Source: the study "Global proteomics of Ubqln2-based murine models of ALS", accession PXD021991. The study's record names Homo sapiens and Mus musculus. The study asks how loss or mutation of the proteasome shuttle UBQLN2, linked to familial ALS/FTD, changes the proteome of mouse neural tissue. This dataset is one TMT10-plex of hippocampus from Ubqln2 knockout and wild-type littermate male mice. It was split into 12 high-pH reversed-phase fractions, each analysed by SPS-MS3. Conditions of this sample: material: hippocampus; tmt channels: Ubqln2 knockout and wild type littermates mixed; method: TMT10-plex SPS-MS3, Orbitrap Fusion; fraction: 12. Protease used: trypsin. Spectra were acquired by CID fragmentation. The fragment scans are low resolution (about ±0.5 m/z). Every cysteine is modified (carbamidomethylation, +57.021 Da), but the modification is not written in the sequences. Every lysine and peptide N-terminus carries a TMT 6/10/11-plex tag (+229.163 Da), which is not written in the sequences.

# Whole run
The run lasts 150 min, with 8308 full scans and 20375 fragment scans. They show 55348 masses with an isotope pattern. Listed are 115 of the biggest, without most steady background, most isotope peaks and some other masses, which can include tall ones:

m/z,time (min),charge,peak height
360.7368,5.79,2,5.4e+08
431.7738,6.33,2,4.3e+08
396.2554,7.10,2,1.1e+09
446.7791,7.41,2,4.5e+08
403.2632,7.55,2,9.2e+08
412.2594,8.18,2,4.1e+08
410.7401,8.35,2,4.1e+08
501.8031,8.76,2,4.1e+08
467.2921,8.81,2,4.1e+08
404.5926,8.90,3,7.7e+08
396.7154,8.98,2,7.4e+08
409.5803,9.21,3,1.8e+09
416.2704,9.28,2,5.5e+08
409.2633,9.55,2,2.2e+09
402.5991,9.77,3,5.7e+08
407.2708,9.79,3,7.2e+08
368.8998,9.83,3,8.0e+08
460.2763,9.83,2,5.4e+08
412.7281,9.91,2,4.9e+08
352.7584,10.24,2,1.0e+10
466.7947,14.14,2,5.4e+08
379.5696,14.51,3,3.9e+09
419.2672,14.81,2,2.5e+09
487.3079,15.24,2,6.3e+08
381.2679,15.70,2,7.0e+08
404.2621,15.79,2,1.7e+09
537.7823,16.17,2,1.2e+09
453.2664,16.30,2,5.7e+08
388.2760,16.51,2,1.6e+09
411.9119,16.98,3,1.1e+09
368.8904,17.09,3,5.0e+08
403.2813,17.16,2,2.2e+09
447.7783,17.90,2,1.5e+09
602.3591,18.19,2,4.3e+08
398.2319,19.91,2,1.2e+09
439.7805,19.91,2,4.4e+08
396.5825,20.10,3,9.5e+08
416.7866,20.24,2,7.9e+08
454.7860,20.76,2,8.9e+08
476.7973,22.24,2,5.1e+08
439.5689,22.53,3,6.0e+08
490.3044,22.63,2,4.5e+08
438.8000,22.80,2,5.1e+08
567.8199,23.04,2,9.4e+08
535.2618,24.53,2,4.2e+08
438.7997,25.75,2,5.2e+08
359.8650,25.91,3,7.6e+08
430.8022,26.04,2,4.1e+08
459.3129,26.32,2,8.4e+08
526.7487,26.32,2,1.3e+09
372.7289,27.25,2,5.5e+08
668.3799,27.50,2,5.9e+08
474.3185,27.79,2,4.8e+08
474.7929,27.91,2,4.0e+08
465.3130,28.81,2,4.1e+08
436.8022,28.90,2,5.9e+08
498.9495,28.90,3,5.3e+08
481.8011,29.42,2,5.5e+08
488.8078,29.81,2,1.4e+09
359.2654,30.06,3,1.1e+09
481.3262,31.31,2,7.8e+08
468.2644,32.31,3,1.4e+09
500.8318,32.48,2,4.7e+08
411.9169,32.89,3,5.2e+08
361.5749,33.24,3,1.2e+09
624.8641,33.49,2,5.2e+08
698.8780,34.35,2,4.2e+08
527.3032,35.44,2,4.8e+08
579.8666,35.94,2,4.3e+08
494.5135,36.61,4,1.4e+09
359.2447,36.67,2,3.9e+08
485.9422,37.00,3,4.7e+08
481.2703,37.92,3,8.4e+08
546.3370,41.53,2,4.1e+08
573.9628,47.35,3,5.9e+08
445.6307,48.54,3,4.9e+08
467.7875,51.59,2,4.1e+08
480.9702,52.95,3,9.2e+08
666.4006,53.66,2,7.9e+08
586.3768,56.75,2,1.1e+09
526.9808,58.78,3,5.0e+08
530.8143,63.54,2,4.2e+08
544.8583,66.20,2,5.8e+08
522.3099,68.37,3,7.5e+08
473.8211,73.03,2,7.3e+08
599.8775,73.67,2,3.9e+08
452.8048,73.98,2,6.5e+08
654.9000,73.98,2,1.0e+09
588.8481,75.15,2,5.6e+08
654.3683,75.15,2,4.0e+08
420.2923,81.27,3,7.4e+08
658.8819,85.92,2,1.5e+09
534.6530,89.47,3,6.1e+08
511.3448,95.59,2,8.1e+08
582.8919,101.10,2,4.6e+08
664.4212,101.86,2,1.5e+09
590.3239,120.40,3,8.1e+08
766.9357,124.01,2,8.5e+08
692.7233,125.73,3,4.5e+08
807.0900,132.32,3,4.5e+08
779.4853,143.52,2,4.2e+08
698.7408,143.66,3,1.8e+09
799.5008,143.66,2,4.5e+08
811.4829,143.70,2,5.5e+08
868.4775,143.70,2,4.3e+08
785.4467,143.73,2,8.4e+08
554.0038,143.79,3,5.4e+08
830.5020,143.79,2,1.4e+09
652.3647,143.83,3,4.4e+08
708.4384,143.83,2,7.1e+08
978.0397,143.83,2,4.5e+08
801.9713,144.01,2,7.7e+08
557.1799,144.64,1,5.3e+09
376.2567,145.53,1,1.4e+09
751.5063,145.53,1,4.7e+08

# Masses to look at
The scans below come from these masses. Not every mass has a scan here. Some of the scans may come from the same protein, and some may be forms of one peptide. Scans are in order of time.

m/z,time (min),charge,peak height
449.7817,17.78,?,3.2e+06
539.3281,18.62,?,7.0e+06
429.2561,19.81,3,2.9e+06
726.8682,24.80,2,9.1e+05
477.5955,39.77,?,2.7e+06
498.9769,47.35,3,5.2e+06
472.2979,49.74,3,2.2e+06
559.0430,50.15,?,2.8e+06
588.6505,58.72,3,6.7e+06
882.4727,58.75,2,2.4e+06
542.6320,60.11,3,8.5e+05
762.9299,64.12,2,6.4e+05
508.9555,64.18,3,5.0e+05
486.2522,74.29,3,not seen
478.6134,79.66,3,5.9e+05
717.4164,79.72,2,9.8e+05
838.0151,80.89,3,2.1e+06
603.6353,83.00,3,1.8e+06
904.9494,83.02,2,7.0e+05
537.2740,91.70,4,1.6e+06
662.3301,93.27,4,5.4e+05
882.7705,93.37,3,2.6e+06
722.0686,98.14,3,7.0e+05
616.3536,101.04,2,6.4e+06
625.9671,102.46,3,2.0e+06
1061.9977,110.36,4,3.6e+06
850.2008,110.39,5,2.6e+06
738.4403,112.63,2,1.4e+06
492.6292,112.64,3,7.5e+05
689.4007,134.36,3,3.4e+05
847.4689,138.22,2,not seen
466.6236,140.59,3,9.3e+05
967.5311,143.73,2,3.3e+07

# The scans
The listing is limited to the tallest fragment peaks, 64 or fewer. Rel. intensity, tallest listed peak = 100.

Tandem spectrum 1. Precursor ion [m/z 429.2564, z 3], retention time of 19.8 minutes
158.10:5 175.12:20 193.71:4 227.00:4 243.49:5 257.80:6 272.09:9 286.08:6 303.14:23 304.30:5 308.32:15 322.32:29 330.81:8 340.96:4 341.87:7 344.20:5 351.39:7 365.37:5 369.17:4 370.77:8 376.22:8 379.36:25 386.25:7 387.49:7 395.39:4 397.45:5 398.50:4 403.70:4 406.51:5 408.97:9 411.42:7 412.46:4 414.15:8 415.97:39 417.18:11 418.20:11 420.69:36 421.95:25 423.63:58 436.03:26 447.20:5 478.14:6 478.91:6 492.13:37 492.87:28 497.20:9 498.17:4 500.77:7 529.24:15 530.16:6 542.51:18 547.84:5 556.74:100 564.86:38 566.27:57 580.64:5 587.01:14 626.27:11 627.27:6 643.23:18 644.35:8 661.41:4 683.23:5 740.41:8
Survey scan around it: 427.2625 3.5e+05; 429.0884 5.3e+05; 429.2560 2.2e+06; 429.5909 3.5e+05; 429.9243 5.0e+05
Labelled peaks:
m/z 175.12: y1
m/z 303.14: y2
m/z 415.97: y3
m/z 529.24: y4
m/z 386.25: b1
m/z 379.36: b4++
m/z 436.03: b5++
m/z 492.13: b6++
m/z 556.74: b7++
m/z 497.20: b2-NH3
m/z 322.32: y5++ or b3++
m/z 626.27: b3-NH3 or y5-NH3
m/z 643.23: b3 or y5
m/z 498.17: b2-NH3 isotope
m/z 530.16: y4 isotope
Possible peptides:
- RQENLLQR - near certain

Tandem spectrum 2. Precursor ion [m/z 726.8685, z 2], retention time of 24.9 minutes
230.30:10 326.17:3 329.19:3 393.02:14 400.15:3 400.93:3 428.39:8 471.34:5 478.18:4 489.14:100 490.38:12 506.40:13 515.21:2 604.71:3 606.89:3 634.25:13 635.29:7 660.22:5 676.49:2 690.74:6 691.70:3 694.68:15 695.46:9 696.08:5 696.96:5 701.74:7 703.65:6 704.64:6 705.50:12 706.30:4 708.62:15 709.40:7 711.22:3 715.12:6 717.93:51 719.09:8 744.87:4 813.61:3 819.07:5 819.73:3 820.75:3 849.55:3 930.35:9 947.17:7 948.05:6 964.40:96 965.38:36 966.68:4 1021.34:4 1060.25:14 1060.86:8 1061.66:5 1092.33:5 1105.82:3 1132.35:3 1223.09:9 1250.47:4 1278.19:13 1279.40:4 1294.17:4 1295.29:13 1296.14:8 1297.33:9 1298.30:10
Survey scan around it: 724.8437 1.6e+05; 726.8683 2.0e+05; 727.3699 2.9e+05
Labelled peaks:
m/z 489.14: y5
m/z 1060.25: y10
m/z 393.02: b1
m/z 506.40: b2
m/z 634.25: b3
m/z 849.55: b5
m/z 964.40: b6
m/z 1021.34: b7
m/z 1092.33: b8
m/z 930.35: y9-NH3
m/z 1132.35: b9-NH3
m/z 478.18: a2
m/z 1250.47: a10
m/z 717.93: p-H2O++
m/z 635.29: b3 isotope
m/z 965.38: b6 isotope
Possible peptides:
- YLQTNDGAGER - near certain

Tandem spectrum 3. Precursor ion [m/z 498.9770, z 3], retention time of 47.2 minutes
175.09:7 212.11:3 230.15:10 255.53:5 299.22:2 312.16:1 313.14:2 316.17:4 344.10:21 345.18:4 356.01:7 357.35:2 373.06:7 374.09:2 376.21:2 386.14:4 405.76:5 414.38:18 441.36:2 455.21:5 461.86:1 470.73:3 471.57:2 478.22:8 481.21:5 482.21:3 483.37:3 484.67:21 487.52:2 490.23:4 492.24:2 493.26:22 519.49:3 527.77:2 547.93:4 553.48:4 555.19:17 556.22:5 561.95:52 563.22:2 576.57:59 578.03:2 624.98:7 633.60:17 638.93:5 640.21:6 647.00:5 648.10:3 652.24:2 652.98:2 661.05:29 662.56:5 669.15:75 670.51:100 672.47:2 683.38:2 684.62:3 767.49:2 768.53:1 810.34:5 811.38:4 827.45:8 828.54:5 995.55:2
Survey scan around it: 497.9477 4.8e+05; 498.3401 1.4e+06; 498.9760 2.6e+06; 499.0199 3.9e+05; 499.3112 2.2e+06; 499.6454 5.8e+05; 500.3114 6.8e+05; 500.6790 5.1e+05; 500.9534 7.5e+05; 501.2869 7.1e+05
Labelled peaks:
m/z 175.09: y1
m/z 373.06: y3
m/z 827.45: y5
m/z 414.38: y5++
m/z 470.73: y6++
m/z 527.77: y7++
m/z 576.57: y8++
m/z 344.10: b1
m/z 555.19: b3
m/z 561.95: b6++
m/z 661.05: b8++
m/z 316.17: a1
m/z 493.26: p-H2O+++
m/z 556.22: b3 isotope
Possible peptides:
- NPNIPKPTR - near certain

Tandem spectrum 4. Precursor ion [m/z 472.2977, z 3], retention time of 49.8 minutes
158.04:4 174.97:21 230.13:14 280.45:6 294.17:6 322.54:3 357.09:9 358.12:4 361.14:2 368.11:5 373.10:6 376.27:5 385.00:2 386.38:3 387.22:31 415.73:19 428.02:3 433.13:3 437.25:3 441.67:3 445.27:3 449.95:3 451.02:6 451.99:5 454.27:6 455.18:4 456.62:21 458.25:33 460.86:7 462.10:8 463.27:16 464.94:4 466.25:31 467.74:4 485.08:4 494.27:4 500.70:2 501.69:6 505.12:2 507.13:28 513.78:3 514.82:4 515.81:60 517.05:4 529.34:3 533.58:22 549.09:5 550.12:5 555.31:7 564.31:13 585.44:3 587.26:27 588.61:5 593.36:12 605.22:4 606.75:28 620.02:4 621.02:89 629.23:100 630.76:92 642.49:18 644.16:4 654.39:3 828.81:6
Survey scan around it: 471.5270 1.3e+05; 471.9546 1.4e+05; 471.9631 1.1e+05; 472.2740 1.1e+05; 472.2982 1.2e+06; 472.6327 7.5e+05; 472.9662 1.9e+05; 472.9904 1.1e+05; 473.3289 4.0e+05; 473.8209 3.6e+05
Labelled peaks:
m/z 174.97: y1
m/z 385.00: y3
m/z 642.49: y6
m/z 587.26: b1
m/z 387.22: b3++
m/z 415.73: b4++
m/z 515.81: b6++
m/z 564.31: b7++
m/z 621.02: b8++
m/z 463.27: b5-H2O++
m/z 507.13: b6-H2O++ or b6-NH3++
m/z 466.25: p-H2O+++
Possible peptides:
- KGEGISPLR - near certain

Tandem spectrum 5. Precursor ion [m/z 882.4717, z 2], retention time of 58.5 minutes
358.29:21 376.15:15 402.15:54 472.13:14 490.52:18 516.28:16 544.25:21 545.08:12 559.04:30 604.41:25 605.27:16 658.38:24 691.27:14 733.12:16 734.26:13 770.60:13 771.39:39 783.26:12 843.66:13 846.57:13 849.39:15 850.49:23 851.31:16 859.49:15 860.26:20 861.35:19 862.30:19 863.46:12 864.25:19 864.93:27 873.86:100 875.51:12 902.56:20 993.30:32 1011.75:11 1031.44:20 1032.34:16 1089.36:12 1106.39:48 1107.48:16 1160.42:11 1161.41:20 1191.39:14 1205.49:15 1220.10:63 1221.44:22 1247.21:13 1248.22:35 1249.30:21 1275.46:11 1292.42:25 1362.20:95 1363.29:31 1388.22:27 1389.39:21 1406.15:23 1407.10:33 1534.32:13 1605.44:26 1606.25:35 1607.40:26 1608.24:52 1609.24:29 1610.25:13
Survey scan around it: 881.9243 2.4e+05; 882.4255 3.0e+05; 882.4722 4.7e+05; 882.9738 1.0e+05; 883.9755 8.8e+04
Labelled peaks:
m/z 376.15: y1
m/z 604.41: y3
m/z 733.12: y4
m/z 993.30: y6
m/z 1106.39: y7
m/z 1205.49: y8
m/z 1292.42: y9
m/z 472.13: b2
m/z 559.04: b3
m/z 658.38: b4
m/z 771.39: b5
m/z 1031.44: b7
m/z 1160.42: b8
m/z 1089.36: y7-NH3
m/z 1275.46: y9-NH3
m/z 358.29: b1 or y1-H2O
m/z 1032.34: b7 isotope
m/z 1107.48: y7 isotope
Possible peptides:
- QNSVLMEENNK - near certain

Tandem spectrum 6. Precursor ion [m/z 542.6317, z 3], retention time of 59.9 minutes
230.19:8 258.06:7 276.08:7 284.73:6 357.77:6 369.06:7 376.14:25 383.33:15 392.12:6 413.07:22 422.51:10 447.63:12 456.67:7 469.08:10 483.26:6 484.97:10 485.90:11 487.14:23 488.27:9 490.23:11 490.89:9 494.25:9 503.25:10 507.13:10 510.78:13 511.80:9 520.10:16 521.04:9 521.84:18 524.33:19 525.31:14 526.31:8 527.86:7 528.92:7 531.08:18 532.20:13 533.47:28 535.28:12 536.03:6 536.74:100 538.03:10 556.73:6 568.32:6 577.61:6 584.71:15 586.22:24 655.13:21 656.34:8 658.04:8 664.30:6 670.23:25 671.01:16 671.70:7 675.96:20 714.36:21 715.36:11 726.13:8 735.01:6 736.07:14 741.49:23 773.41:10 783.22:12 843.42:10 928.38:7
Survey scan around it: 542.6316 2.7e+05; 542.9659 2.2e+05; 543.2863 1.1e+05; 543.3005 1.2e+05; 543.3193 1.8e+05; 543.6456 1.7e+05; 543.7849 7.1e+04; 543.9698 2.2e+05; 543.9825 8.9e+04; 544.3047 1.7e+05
Labelled peaks:
m/z 276.08: y2
m/z 413.07: y3
m/z 655.13: y5
m/z 783.22: y6
m/z 392.12: y6++
m/z 456.67: y7++
m/z 670.23: y11++
m/z 487.14: b3
m/z 586.22: b4
m/z 714.36: b5
m/z 843.42: b6
m/z 675.96: b10++
m/z 258.06: y2-H2O
m/z 568.32: b4-H2O
m/z 536.74: p-H2O+++
m/z 488.27: b3 isotope
m/z 715.36: b5 isotope
Possible peptides:
- GLSVQEQLEHTR - near certain

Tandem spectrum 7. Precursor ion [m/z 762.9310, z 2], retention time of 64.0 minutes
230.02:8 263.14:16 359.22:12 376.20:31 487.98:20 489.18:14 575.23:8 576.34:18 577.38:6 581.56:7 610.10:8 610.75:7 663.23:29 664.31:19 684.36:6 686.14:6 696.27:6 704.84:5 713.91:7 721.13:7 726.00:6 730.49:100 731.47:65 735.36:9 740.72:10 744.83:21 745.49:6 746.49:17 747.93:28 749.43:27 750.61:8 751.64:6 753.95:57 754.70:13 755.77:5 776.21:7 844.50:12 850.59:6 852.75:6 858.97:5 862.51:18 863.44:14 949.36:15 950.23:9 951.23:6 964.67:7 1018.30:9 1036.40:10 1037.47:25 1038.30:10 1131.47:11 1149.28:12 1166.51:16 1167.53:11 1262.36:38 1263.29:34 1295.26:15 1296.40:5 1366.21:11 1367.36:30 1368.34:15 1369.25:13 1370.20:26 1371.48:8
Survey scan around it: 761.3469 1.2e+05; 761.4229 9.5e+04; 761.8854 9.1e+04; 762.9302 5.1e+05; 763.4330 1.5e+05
Labelled peaks:
m/z 376.20: y1
m/z 576.34: y3
m/z 663.23: y4
m/z 863.44: y6
m/z 1037.47: y8
m/z 1166.51: y9
m/z 575.23: b3
m/z 949.36: b7
m/z 1036.40: b8
m/z 1018.30: b8-H2O
m/z 1131.47: b9-H2O
m/z 359.22: b1 or y1-NH3
m/z 753.95: p-H2O++
m/z 577.38: y3 isotope
m/z 950.23: b7 isotope
m/z 1038.30: y8 isotope
m/z 1167.53: y9 isotope
Possible peptides:
- EESSSISSLK - near certain

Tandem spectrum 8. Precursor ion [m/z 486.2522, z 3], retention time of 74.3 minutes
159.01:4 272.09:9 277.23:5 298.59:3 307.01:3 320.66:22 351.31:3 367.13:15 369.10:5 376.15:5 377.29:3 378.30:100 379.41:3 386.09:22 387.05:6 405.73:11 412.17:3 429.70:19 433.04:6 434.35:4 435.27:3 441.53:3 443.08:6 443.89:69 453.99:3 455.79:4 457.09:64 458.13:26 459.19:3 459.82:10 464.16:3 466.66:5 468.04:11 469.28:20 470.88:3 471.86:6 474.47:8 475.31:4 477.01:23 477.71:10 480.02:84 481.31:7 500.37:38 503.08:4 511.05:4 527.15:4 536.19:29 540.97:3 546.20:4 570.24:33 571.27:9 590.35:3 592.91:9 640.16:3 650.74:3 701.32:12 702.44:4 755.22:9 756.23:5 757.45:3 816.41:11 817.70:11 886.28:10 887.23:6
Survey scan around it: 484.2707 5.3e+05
Labelled peaks:
m/z 272.09: y2
m/z 386.09: y3
m/z 457.09: y4
m/z 570.24: y5
m/z 701.32: y6
m/z 351.31: y6++
m/z 816.41: y7
m/z 367.13: b1
m/z 640.16: b3
m/z 320.66: b3++
m/z 755.22: b4
m/z 378.30: b4++
m/z 886.28: b5
m/z 443.89: b5++
m/z 500.37: b6++
m/z 592.91: b8++
m/z 480.02: p-H2O+++
m/z 159.01: immonium W
m/z 387.05: y3 isotope
m/z 458.13: y4 isotope
m/z 571.27: y5 isotope
m/z 702.44: y6 isotope
m/z 756.23: b4 isotope
m/z 887.23: b5 isotope
Possible peptides:
- HWSDMLANPR with an M+1 precursor - very likely

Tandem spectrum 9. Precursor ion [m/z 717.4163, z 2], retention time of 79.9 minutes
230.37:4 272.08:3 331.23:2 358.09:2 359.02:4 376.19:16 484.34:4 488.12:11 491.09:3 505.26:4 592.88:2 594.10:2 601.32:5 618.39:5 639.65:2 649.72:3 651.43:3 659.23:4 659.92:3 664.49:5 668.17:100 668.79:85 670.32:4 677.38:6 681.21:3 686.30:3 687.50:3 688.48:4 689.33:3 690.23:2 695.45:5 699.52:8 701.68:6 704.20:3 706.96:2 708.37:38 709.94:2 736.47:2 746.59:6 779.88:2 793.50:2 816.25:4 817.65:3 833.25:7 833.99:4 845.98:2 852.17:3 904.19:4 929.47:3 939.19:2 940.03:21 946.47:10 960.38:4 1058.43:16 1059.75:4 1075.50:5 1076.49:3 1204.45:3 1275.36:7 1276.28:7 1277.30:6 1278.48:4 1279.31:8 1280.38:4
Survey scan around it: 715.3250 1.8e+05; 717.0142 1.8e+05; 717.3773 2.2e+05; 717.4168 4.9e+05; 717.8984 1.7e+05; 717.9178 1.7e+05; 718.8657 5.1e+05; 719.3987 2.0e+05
Labelled peaks:
m/z 376.19: y1
m/z 505.26: y2
m/z 618.39: y3
m/z 946.47: y7
m/z 1075.50: y8
m/z 359.02: b1
m/z 488.12: b2
m/z 816.25: b6
m/z 1058.43: b8
m/z 358.09: y1-H2O
m/z 670.32: b4-H2O
m/z 708.37: p-H2O++
m/z 1076.49: y8 isotope
Possible peptides:
- EELSGALEK - near certain

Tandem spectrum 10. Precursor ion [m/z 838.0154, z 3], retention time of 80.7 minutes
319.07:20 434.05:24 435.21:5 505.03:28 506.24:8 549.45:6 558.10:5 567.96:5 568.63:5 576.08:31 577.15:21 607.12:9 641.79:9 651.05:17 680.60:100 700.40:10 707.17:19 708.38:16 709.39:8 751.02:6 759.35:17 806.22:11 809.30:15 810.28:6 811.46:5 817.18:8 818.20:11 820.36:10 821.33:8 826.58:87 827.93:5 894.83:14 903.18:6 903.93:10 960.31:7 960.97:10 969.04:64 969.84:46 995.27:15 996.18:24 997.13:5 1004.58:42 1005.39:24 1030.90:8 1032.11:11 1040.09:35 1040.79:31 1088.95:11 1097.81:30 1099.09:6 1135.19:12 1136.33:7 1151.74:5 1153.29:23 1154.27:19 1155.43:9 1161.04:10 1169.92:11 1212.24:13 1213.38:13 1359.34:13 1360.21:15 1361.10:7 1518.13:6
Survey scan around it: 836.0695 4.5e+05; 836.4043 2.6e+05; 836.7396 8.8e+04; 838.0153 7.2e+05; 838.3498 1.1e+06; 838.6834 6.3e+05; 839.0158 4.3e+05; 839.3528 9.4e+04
Labelled peaks:
m/z 319.07: y3
m/z 434.05: y4
m/z 505.03: y5
m/z 576.08: y6
m/z 707.17: y7
m/z 995.27: y9
m/z 1153.29: y11
m/z 651.05: y12++
m/z 809.30: b5
m/z 1212.24: b8
m/z 1359.34: b9
m/z 759.35: b11++
m/z 903.18: b13++
m/z 969.04: b14++
m/z 1004.58: b15++
m/z 1040.09: b16++
m/z 1097.81: b17++
m/z 1169.92: b19++
m/z 558.10: y6-H2O
m/z 817.18: y8-H2O
m/z 818.20: y8-NH3
m/z 641.79: y12-H2O++
m/z 1030.90: b16-H2O++
m/z 435.21: y4 isotope
m/z 810.28: b5 isotope
m/z 1154.27: y11 isotope
m/z 1213.38: b8 isotope
Possible peptides:
- QCSGFCENFGTCQMAADGSR - near certain

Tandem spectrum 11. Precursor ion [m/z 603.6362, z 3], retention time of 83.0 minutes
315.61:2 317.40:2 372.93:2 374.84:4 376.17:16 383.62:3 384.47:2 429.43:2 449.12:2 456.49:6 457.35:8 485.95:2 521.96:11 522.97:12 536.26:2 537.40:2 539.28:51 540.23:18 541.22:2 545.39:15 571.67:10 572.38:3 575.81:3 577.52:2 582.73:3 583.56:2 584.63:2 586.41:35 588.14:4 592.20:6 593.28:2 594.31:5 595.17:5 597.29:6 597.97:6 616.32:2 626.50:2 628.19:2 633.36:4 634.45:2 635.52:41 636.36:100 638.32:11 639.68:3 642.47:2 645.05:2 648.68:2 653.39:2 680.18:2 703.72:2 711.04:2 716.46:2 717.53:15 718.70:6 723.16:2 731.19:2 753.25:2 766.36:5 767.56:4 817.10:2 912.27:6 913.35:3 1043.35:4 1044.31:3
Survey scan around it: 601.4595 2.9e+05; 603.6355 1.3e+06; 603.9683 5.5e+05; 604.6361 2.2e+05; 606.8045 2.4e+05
Labelled peaks:
m/z 376.17: y1
m/z 539.28: y2
m/z 638.32: y3
m/z 766.36: y4
m/z 383.62: y4++
m/z 912.27: b5
m/z 1043.35: b6
m/z 521.96: b6++
m/z 586.41: b7++
m/z 635.52: b8++
m/z 717.53: b9++
m/z 540.23: y2 isotope
m/z 913.35: b5 isotope
m/z 1044.31: b6 isotope
Possible peptides:
- CYCQAMQVYK - near certain

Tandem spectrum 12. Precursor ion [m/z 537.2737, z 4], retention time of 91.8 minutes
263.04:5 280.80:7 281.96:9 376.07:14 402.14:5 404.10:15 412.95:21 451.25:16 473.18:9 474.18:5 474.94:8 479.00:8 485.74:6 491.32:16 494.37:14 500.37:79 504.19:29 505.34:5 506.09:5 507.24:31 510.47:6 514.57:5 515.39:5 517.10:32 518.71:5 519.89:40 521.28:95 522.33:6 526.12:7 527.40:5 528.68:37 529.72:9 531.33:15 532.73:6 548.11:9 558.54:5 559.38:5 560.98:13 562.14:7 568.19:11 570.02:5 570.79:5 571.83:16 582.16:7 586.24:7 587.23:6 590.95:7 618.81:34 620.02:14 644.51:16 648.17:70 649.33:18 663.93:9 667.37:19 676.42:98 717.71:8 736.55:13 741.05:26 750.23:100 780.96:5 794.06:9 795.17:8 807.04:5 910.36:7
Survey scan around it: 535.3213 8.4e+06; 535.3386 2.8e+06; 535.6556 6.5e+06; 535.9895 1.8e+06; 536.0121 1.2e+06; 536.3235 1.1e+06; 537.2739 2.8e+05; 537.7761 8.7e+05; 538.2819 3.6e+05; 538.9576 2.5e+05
Labelled peaks:
m/z 402.14: y3
m/z 473.18: y4
m/z 586.24: y5
m/z 618.81: y10++
m/z 412.95: y10+++
m/z 676.42: y11++
m/z 750.23: y12++
m/z 500.37: y12+++
m/z 404.10: b2
m/z 648.17: b4
m/z 910.36: b6
m/z 780.96: b11++
m/z 521.28: b11+++
m/z 667.37: y11-H2O++
m/z 741.05: y12-H2O++
m/z 507.24: a3
m/z 568.19: y9++ or y5-H2O
m/z 649.33: b4 isotope
Possible peptides:
- SSMLFDTM[Oxidation]QHHLALNR - very likely

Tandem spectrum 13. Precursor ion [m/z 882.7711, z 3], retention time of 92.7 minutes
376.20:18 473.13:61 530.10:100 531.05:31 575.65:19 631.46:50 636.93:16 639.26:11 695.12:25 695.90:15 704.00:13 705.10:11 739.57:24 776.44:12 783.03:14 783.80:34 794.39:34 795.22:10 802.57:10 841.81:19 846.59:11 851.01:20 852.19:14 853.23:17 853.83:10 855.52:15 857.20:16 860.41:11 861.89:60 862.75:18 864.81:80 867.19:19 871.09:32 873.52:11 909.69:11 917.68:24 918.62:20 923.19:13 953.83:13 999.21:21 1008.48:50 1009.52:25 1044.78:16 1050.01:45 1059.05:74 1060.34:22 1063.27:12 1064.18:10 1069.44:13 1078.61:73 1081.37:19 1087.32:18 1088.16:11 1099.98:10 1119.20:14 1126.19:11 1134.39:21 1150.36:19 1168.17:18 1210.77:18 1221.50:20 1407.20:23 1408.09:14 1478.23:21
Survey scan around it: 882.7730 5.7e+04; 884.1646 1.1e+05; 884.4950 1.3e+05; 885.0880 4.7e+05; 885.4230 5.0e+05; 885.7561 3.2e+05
Labelled peaks:
m/z 376.20: y1
m/z 473.13: y2
m/z 530.10: y3
m/z 631.46: y4
m/z 794.39: y5
m/z 923.19: y6
m/z 1081.37: y8
m/z 1134.39: b8
m/z 739.57: b12++
m/z 783.80: b13++
m/z 1008.48: b17++
m/z 1059.05: b18++
m/z 1087.32: b19++
m/z 1150.36: y9-H2O
m/z 695.12: b11-H2O++
m/z 853.23: b15-H2O++
m/z 1078.61: b19-H2O++
m/z 1221.50: b9 or y10-H2O
m/z 795.22: y5 isotope
Possible peptides:
- DWENASTTSSVASGTEYTGPK - near certain

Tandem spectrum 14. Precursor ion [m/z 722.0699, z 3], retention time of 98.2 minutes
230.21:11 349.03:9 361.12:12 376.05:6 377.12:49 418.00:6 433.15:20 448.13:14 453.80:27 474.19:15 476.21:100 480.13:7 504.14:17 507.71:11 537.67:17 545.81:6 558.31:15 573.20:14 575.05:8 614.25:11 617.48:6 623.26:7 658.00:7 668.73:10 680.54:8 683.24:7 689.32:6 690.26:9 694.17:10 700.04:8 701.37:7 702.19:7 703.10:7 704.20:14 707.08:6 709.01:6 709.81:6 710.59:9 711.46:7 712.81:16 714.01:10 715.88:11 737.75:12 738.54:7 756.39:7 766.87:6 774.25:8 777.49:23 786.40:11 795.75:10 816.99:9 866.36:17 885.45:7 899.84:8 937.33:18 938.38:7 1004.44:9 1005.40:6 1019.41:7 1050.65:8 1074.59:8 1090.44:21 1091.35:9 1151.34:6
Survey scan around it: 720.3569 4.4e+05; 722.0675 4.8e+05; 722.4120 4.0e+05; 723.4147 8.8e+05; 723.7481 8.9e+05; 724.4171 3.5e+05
Labelled peaks:
m/z 376.05: y1
m/z 433.15: y2
m/z 504.14: y3
m/z 617.48: y4
m/z 937.33: y6
m/z 1074.59: y7
m/z 537.67: y7++
m/z 573.20: y8++
m/z 786.40: y12++
m/z 899.84: y14++
m/z 480.13: b2
m/z 361.12: b4++
m/z 453.80: b6++
m/z 1019.41: b7
m/z 1090.44: b8
m/z 545.81: b8++
m/z 614.25: b9++
m/z 694.17: b10++
m/z 774.25: b11++
m/z 866.36: b13++
m/z 938.38: y6 isotope
m/z 1091.35: b8 isotope
Possible peptides:
- HIIQNALAHCCLAGK - near certain

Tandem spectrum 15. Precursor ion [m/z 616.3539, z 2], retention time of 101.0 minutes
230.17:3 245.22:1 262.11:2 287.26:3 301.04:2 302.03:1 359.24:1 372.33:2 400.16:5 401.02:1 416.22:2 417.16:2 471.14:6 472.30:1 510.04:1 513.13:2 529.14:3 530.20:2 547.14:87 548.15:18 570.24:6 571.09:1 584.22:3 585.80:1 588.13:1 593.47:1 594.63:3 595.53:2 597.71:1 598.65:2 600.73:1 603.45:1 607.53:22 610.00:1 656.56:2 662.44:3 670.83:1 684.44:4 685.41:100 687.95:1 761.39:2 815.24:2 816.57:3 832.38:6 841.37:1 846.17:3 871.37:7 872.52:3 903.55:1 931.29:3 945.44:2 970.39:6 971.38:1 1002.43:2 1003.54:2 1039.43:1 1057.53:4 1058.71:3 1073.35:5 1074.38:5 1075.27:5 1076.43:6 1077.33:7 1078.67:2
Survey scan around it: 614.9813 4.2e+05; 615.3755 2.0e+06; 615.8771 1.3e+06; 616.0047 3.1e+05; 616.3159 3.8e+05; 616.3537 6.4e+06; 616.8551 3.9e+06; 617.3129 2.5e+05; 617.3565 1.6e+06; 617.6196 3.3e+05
Labelled peaks:
m/z 547.14: y4
m/z 761.39: y6
m/z 832.38: y7
m/z 287.26: b1
m/z 400.16: b2
m/z 471.14: b3
m/z 570.24: b4
m/z 685.41: b5
m/z 871.37: b6
m/z 970.39: b7
m/z 1057.53: b8
m/z 529.14: y4-H2O
m/z 607.53: p-H2O++
m/z 401.02: b2 isotope
m/z 472.30: b3 isotope
m/z 548.15: y4 isotope
m/z 571.09: b4 isotope
m/z 872.52: b6 isotope
m/z 971.38: b7 isotope
m/z 1058.71: b8 isotope
Possible peptides:
- GLAVDWVSR - near certain

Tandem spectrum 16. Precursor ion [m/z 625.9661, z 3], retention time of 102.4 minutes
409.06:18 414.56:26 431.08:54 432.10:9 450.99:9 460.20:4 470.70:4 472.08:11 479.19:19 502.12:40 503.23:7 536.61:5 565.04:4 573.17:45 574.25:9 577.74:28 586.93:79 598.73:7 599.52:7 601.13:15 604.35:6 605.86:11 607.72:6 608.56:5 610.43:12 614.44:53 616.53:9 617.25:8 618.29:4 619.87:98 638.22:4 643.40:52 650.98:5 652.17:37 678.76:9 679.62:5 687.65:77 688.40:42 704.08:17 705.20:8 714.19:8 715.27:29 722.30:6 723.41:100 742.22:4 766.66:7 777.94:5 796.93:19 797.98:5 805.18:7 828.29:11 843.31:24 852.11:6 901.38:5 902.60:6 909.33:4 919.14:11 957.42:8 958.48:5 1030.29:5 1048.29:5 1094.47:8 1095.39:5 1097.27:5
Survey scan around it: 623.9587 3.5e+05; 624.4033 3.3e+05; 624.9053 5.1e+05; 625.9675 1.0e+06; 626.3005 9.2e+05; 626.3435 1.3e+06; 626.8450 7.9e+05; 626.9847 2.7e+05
Labelled peaks:
m/z 431.08: y3
m/z 502.12: y4
m/z 573.17: y5
m/z 704.08: y6
m/z 805.18: y7
m/z 919.14: y8
m/z 460.20: y8++
m/z 1048.29: y9
m/z 638.22: y11++
m/z 766.66: y14++
m/z 472.08: b4
m/z 601.13: b5
m/z 715.27: b6
m/z 828.29: b7
m/z 414.56: b7++
m/z 957.42: b8
m/z 479.19: b8++
m/z 586.93: b10++
m/z 652.17: b11++
m/z 687.65: b12++
m/z 723.41: b13++
m/z 796.93: b14++
m/z 1030.29: y9-H2O
m/z 577.74: b10-H2O++
m/z 643.40: b11-H2O++
m/z 678.76: b12-H2O++
m/z 619.87: p-H2O+++
m/z 432.10: y3 isotope
m/z 503.23: y4 isotope
m/z 574.25: y5 isotope
m/z 705.20: y6 isotope
m/z 958.48: b8 isotope
Possible peptides:
- GGAGENLENTMAAFQH - near certain

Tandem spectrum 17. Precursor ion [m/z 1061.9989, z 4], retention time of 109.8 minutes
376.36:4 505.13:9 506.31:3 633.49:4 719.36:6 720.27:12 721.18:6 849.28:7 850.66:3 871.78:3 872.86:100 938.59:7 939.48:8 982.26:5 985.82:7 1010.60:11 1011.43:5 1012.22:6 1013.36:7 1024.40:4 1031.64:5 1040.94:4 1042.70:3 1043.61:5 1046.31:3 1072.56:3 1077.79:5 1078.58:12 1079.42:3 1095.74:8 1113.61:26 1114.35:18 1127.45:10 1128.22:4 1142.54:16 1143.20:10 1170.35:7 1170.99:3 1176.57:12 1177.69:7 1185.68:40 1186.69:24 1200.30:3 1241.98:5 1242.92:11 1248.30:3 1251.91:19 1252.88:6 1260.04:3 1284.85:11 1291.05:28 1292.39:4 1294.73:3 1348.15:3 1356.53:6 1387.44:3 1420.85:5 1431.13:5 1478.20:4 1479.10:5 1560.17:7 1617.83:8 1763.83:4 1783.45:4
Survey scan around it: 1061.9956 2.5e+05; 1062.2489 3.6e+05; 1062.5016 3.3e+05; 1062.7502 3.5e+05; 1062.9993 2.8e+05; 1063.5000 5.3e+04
Labelled peaks:
m/z 376.36: y1
m/z 505.13: y2
m/z 720.27: y4
m/z 849.28: y5
m/z 1012.22: y6
m/z 1127.45: y7
m/z 1010.60: y15++
m/z 1251.91: y20++
m/z 1024.40: b7
m/z 872.86: b11++
m/z 1113.61: b16++
m/z 1142.54: b17++
m/z 1185.68: b18++
m/z 1478.20: b23++
m/z 1387.44: y9-H2O
m/z 1176.57: b18-H2O++
m/z 1242.92: y20-NH3++ or y20-H2O++
m/z 506.31: y2 isotope
m/z 721.18: y4 isotope
Possible peptides:
- TPGDFNYAYQKPENAAGSPDEEDYDYESQEK - near certain

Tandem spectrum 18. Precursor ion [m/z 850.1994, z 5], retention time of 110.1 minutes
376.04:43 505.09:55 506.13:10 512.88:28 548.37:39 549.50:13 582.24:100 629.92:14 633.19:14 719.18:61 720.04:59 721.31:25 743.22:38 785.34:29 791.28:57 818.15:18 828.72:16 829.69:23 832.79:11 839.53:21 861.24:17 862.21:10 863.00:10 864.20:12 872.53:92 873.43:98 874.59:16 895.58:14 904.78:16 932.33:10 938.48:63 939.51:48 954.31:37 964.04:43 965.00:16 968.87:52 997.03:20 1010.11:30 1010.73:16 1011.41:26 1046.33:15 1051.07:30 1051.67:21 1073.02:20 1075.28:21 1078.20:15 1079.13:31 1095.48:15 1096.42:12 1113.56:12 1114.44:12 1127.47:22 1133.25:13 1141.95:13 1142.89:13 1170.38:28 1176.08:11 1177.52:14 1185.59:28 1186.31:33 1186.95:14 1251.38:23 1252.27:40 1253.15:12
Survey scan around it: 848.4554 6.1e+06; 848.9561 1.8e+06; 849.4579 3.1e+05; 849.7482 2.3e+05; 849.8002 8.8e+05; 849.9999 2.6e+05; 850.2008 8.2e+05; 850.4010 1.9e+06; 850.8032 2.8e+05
Labelled peaks:
m/z 376.04: y1
m/z 505.09: y2
m/z 633.19: y3
m/z 1127.47: y7
m/z 938.48: y13++
m/z 1010.11: y15++
m/z 1251.38: y20++
m/z 861.24: b6
m/z 1095.48: b8
m/z 872.53: b11++
m/z 1113.56: b16++
m/z 1141.95: b17++
m/z 1185.59: b18++
m/z 1078.20: b15++ or b8-NH3
m/z 506.13: y2 isotope
m/z 862.21: b6 isotope
m/z 1096.42: b8 isotope
Possible peptides:
- TPGDFNYAYQKPENAAGSPDEEDYDYESQEK with an M+2 precursor - very likely

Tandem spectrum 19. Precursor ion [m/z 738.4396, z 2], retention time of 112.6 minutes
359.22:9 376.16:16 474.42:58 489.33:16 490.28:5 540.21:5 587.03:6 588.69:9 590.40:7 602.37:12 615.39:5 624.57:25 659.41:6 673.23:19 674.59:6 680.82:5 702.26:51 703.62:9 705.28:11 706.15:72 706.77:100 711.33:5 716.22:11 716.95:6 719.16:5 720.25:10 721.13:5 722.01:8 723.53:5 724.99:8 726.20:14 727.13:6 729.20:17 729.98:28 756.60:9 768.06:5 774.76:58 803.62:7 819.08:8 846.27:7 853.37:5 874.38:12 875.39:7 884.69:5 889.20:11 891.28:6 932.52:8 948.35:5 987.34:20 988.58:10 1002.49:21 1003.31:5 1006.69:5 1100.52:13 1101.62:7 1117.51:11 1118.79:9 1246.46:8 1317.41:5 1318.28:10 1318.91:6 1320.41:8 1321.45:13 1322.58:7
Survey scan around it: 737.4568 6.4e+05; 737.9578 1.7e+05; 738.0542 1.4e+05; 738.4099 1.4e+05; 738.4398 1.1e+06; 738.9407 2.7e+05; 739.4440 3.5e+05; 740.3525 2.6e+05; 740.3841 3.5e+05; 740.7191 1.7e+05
Labelled peaks:
m/z 376.16: y1
m/z 489.33: y2
m/z 602.37: y3
m/z 673.23: y4
m/z 774.76: y5
m/z 1002.49: y7
m/z 1117.51: y8
m/z 359.22: b1
m/z 474.42: b2
m/z 702.26: b4
m/z 874.38: b6
m/z 987.34: b7
m/z 1100.52: b8
m/z 846.27: a6
m/z 729.20: p-H2O++
m/z 490.28: y2 isotope
m/z 875.39: b6 isotope
m/z 1003.31: y7 isotope
m/z 1101.62: b8 isotope
Possible peptides:
- EDIDTALLK - near certain

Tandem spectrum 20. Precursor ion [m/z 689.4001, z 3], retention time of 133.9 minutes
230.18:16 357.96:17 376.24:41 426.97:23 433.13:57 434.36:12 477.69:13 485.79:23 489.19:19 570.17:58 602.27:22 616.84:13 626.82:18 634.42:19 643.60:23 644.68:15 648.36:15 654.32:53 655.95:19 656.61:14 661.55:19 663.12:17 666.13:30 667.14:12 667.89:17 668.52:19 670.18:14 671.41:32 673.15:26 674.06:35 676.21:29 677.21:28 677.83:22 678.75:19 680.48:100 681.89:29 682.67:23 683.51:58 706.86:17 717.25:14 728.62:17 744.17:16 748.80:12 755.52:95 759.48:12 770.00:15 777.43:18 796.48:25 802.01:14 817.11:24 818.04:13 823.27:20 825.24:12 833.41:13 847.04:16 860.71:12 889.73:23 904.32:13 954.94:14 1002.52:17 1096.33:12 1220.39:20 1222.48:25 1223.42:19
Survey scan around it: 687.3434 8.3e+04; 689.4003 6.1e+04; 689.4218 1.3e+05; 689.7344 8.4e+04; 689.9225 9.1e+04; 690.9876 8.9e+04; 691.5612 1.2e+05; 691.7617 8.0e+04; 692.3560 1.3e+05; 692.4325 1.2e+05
Labelled peaks:
m/z 376.24: y1
m/z 433.13: y2
m/z 570.17: y3
m/z 796.48: y5
m/z 656.61: y10++
m/z 777.43: y13++
m/z 755.52: b6
m/z 748.80: b13++
Possible peptides:
- VQGAGLPMESAILHGK - near certain

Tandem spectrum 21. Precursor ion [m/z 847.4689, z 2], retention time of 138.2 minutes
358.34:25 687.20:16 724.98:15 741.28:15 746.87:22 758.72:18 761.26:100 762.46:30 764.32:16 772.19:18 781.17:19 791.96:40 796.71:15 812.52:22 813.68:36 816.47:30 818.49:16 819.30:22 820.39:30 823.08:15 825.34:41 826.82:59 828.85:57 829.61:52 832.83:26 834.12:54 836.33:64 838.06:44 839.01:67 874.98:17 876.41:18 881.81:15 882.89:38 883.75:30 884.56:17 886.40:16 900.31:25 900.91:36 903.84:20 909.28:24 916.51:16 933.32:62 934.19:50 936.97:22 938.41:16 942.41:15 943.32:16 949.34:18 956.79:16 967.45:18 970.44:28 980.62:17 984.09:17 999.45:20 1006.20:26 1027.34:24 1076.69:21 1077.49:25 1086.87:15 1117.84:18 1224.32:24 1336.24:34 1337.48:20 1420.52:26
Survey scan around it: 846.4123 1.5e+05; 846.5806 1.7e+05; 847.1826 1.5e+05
Labelled peaks:
m/z 761.26: y7
m/z 876.41: y8
m/z 1336.24: y12
m/z 818.49: b5
m/z 933.32: b6
m/z 1420.52: b11
m/z 687.20: b4-H2O
m/z 838.06: p-H2O++
Possible peptides:
- QLFSIDVTTGEVR - very likely

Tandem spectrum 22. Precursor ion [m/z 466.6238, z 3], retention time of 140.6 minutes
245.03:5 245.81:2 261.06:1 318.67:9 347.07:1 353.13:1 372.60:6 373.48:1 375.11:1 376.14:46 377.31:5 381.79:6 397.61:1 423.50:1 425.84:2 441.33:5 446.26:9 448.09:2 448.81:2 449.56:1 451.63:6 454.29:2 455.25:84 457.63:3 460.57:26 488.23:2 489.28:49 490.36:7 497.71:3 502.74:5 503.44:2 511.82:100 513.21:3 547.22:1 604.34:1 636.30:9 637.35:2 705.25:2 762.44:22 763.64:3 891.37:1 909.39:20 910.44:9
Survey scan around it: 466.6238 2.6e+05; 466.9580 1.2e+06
Labelled peaks:
m/z 376.14: y1
m/z 489.28: y2
m/z 245.03: y2++
m/z 636.30: y3
m/z 318.67: y3++
m/z 762.44: b5
m/z 381.79: b5++
m/z 909.39: b6
m/z 511.82: b7++
m/z 372.60: b5-H2O++
m/z 502.74: b7-H2O++
m/z 446.26: b6-H2O++ or y6-NH3++
m/z 455.25: b6++ or y6++
m/z 460.57: p-H2O+++
m/z 377.31: y1 isotope
m/z 637.35: y3 isotope
m/z 763.64: b5 isotope
m/z 910.44: b6 isotope
Possible peptides:
- LFNGTFLK - very likely

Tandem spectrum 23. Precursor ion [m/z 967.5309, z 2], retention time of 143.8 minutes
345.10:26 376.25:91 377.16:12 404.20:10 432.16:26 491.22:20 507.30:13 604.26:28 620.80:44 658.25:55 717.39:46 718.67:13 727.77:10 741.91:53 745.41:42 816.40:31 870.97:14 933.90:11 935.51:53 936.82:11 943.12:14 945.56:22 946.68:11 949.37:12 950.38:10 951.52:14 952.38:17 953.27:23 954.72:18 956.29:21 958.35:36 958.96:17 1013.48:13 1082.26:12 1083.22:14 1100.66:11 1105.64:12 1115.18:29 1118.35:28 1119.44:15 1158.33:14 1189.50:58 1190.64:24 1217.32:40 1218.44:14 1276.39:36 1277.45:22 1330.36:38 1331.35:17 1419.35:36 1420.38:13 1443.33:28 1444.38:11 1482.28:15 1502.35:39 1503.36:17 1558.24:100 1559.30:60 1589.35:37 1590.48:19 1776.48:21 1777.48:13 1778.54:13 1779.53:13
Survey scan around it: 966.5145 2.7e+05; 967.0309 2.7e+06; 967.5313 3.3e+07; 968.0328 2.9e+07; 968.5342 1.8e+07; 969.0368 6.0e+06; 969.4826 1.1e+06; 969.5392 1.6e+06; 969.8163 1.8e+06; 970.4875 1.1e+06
Labelled peaks:
m/z 376.25: y1
m/z 491.22: y2
m/z 604.26: y3
m/z 717.39: y4
m/z 816.40: y5
m/z 945.56: y6
m/z 1189.50: y8
m/z 1276.39: y9
m/z 1502.35: y11
m/z 345.10: b1
m/z 432.16: b2
m/z 658.25: b4
m/z 745.41: b5
m/z 1118.35: b8
m/z 1217.32: b9
m/z 1330.36: b10
m/z 404.20: a2
m/z 958.35: p-H2O++
m/z 377.16: y1 isotope
m/z 946.68: y6 isotope
m/z 1119.44: b8 isotope
m/z 1190.64: y8 isotope
m/z 1218.44: b9 isotope
m/z 1277.45: y9 isotope
m/z 1331.35: b10 isotope
m/z 1503.36: y11 isotope
Possible peptides:
- DSPESPFEVIIDK - near certain

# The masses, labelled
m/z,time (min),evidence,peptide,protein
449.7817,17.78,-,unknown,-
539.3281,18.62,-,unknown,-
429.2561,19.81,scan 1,RQENLLQR,Golga4
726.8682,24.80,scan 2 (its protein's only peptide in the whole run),YLQTNDGAGER,Eml6 (rests on one peptide)
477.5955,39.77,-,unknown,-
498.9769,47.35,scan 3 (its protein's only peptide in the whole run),NPNIPKPTR,Cpt1a (rests on one peptide)
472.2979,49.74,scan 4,KGEGISPLR,Camsap2
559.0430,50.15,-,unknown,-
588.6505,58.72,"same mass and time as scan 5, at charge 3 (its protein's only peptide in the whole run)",QNSVLMEENNK,Hap1 (rests on one peptide)
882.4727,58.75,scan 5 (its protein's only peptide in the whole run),QNSVLMEENNK,Hap1 (rests on one peptide)
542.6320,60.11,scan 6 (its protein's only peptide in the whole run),GLSVQEQLEHTR,Chd2 (rests on one peptide)
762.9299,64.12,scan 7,EESSSISSLK,Tmf1
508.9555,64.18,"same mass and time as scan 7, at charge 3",EESSSISSLK,Tmf1
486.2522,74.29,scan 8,HWSDMLANPR with an M+1 precursor,Syt1 (or a close relative)
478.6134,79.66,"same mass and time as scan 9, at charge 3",EELSGALEK,Tmf1
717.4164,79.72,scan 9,EELSGALEK,Tmf1
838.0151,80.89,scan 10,QCSGFCENFGTCQMAADGSR,Lrp1
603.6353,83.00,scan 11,CYCQAMQVYK,TRAPPC8
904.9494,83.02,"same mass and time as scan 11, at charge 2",CYCQAMQVYK,TRAPPC8
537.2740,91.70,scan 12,SSMLFDTM[Oxidation]QHHLALNR,Map1b
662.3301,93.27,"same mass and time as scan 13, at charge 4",DWENASTTSSVASGTEYTGPK,Camsap2
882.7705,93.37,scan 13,DWENASTTSSVASGTEYTGPK,Camsap2
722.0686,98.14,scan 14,HIIQNALAHCCLAGK,Camsap2
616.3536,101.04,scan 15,GLAVDWVSR,Lrp1 (or a close relative)
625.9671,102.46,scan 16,GGAGENLENTMAAFQH,Gdpd1
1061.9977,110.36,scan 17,TPGDFNYAYQKPENAAGSPDEEDYDYESQEK,Map1b
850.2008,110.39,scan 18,TPGDFNYAYQKPENAAGSPDEEDYDYESQEK with an M+2 precursor,Map1b
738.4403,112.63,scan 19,EDIDTALLK,Tgfbrap1
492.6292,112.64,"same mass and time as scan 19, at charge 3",EDIDTALLK,Tgfbrap1
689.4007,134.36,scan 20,VQGAGLPMESAILHGK,Tgfbrap1
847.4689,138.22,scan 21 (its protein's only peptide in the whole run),QLFSIDVTTGEVR,Pcdhac2 (rests on one peptide)
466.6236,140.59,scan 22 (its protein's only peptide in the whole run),LFNGTFLK,Ccz1 (rests on one peptide)
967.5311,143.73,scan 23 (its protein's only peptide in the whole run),DSPESPFEVIIDK,Rtn3 (rests on one peptide)

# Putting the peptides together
- Scans 4, 13 and 14: 3 peptides of Calmodulin-regulated spectrin-associated protein 2 (Camsap2, Q8C1B1). These scans cover residues 779-787, 1303-1323 and 1335-1349 of its 1461 residues.
- Scans 7 and 9: 2 peptides of TATA element modulatory factor (Tmf1, B9EKI3). These scans cover residues 489-498 and 692-700 of its 1091 residues.
- Scans 10 and 15: 2 peptides of Prolow-density lipoprotein receptor-related protein 1 (Lrp1, Q91ZX7). These scans cover residues 1663-1671 and 4308-4327 of its 4545 residues. 1 of the peptides could also come from a close relative.
- Scans 12, 17 and 18: 2 peptides of Microtubule-associated protein 1B (Map1b, P14873). These scans cover residues 1830-1845 and 1860-1890 of its 2464 residues.
- Scans 19 and 20: 2 peptides of Transforming growth factor-beta receptor-associated protein 1 (Tgfbrap1, Q3UR70). These scans cover residues 446-454 and 660-675 of its 860 residues.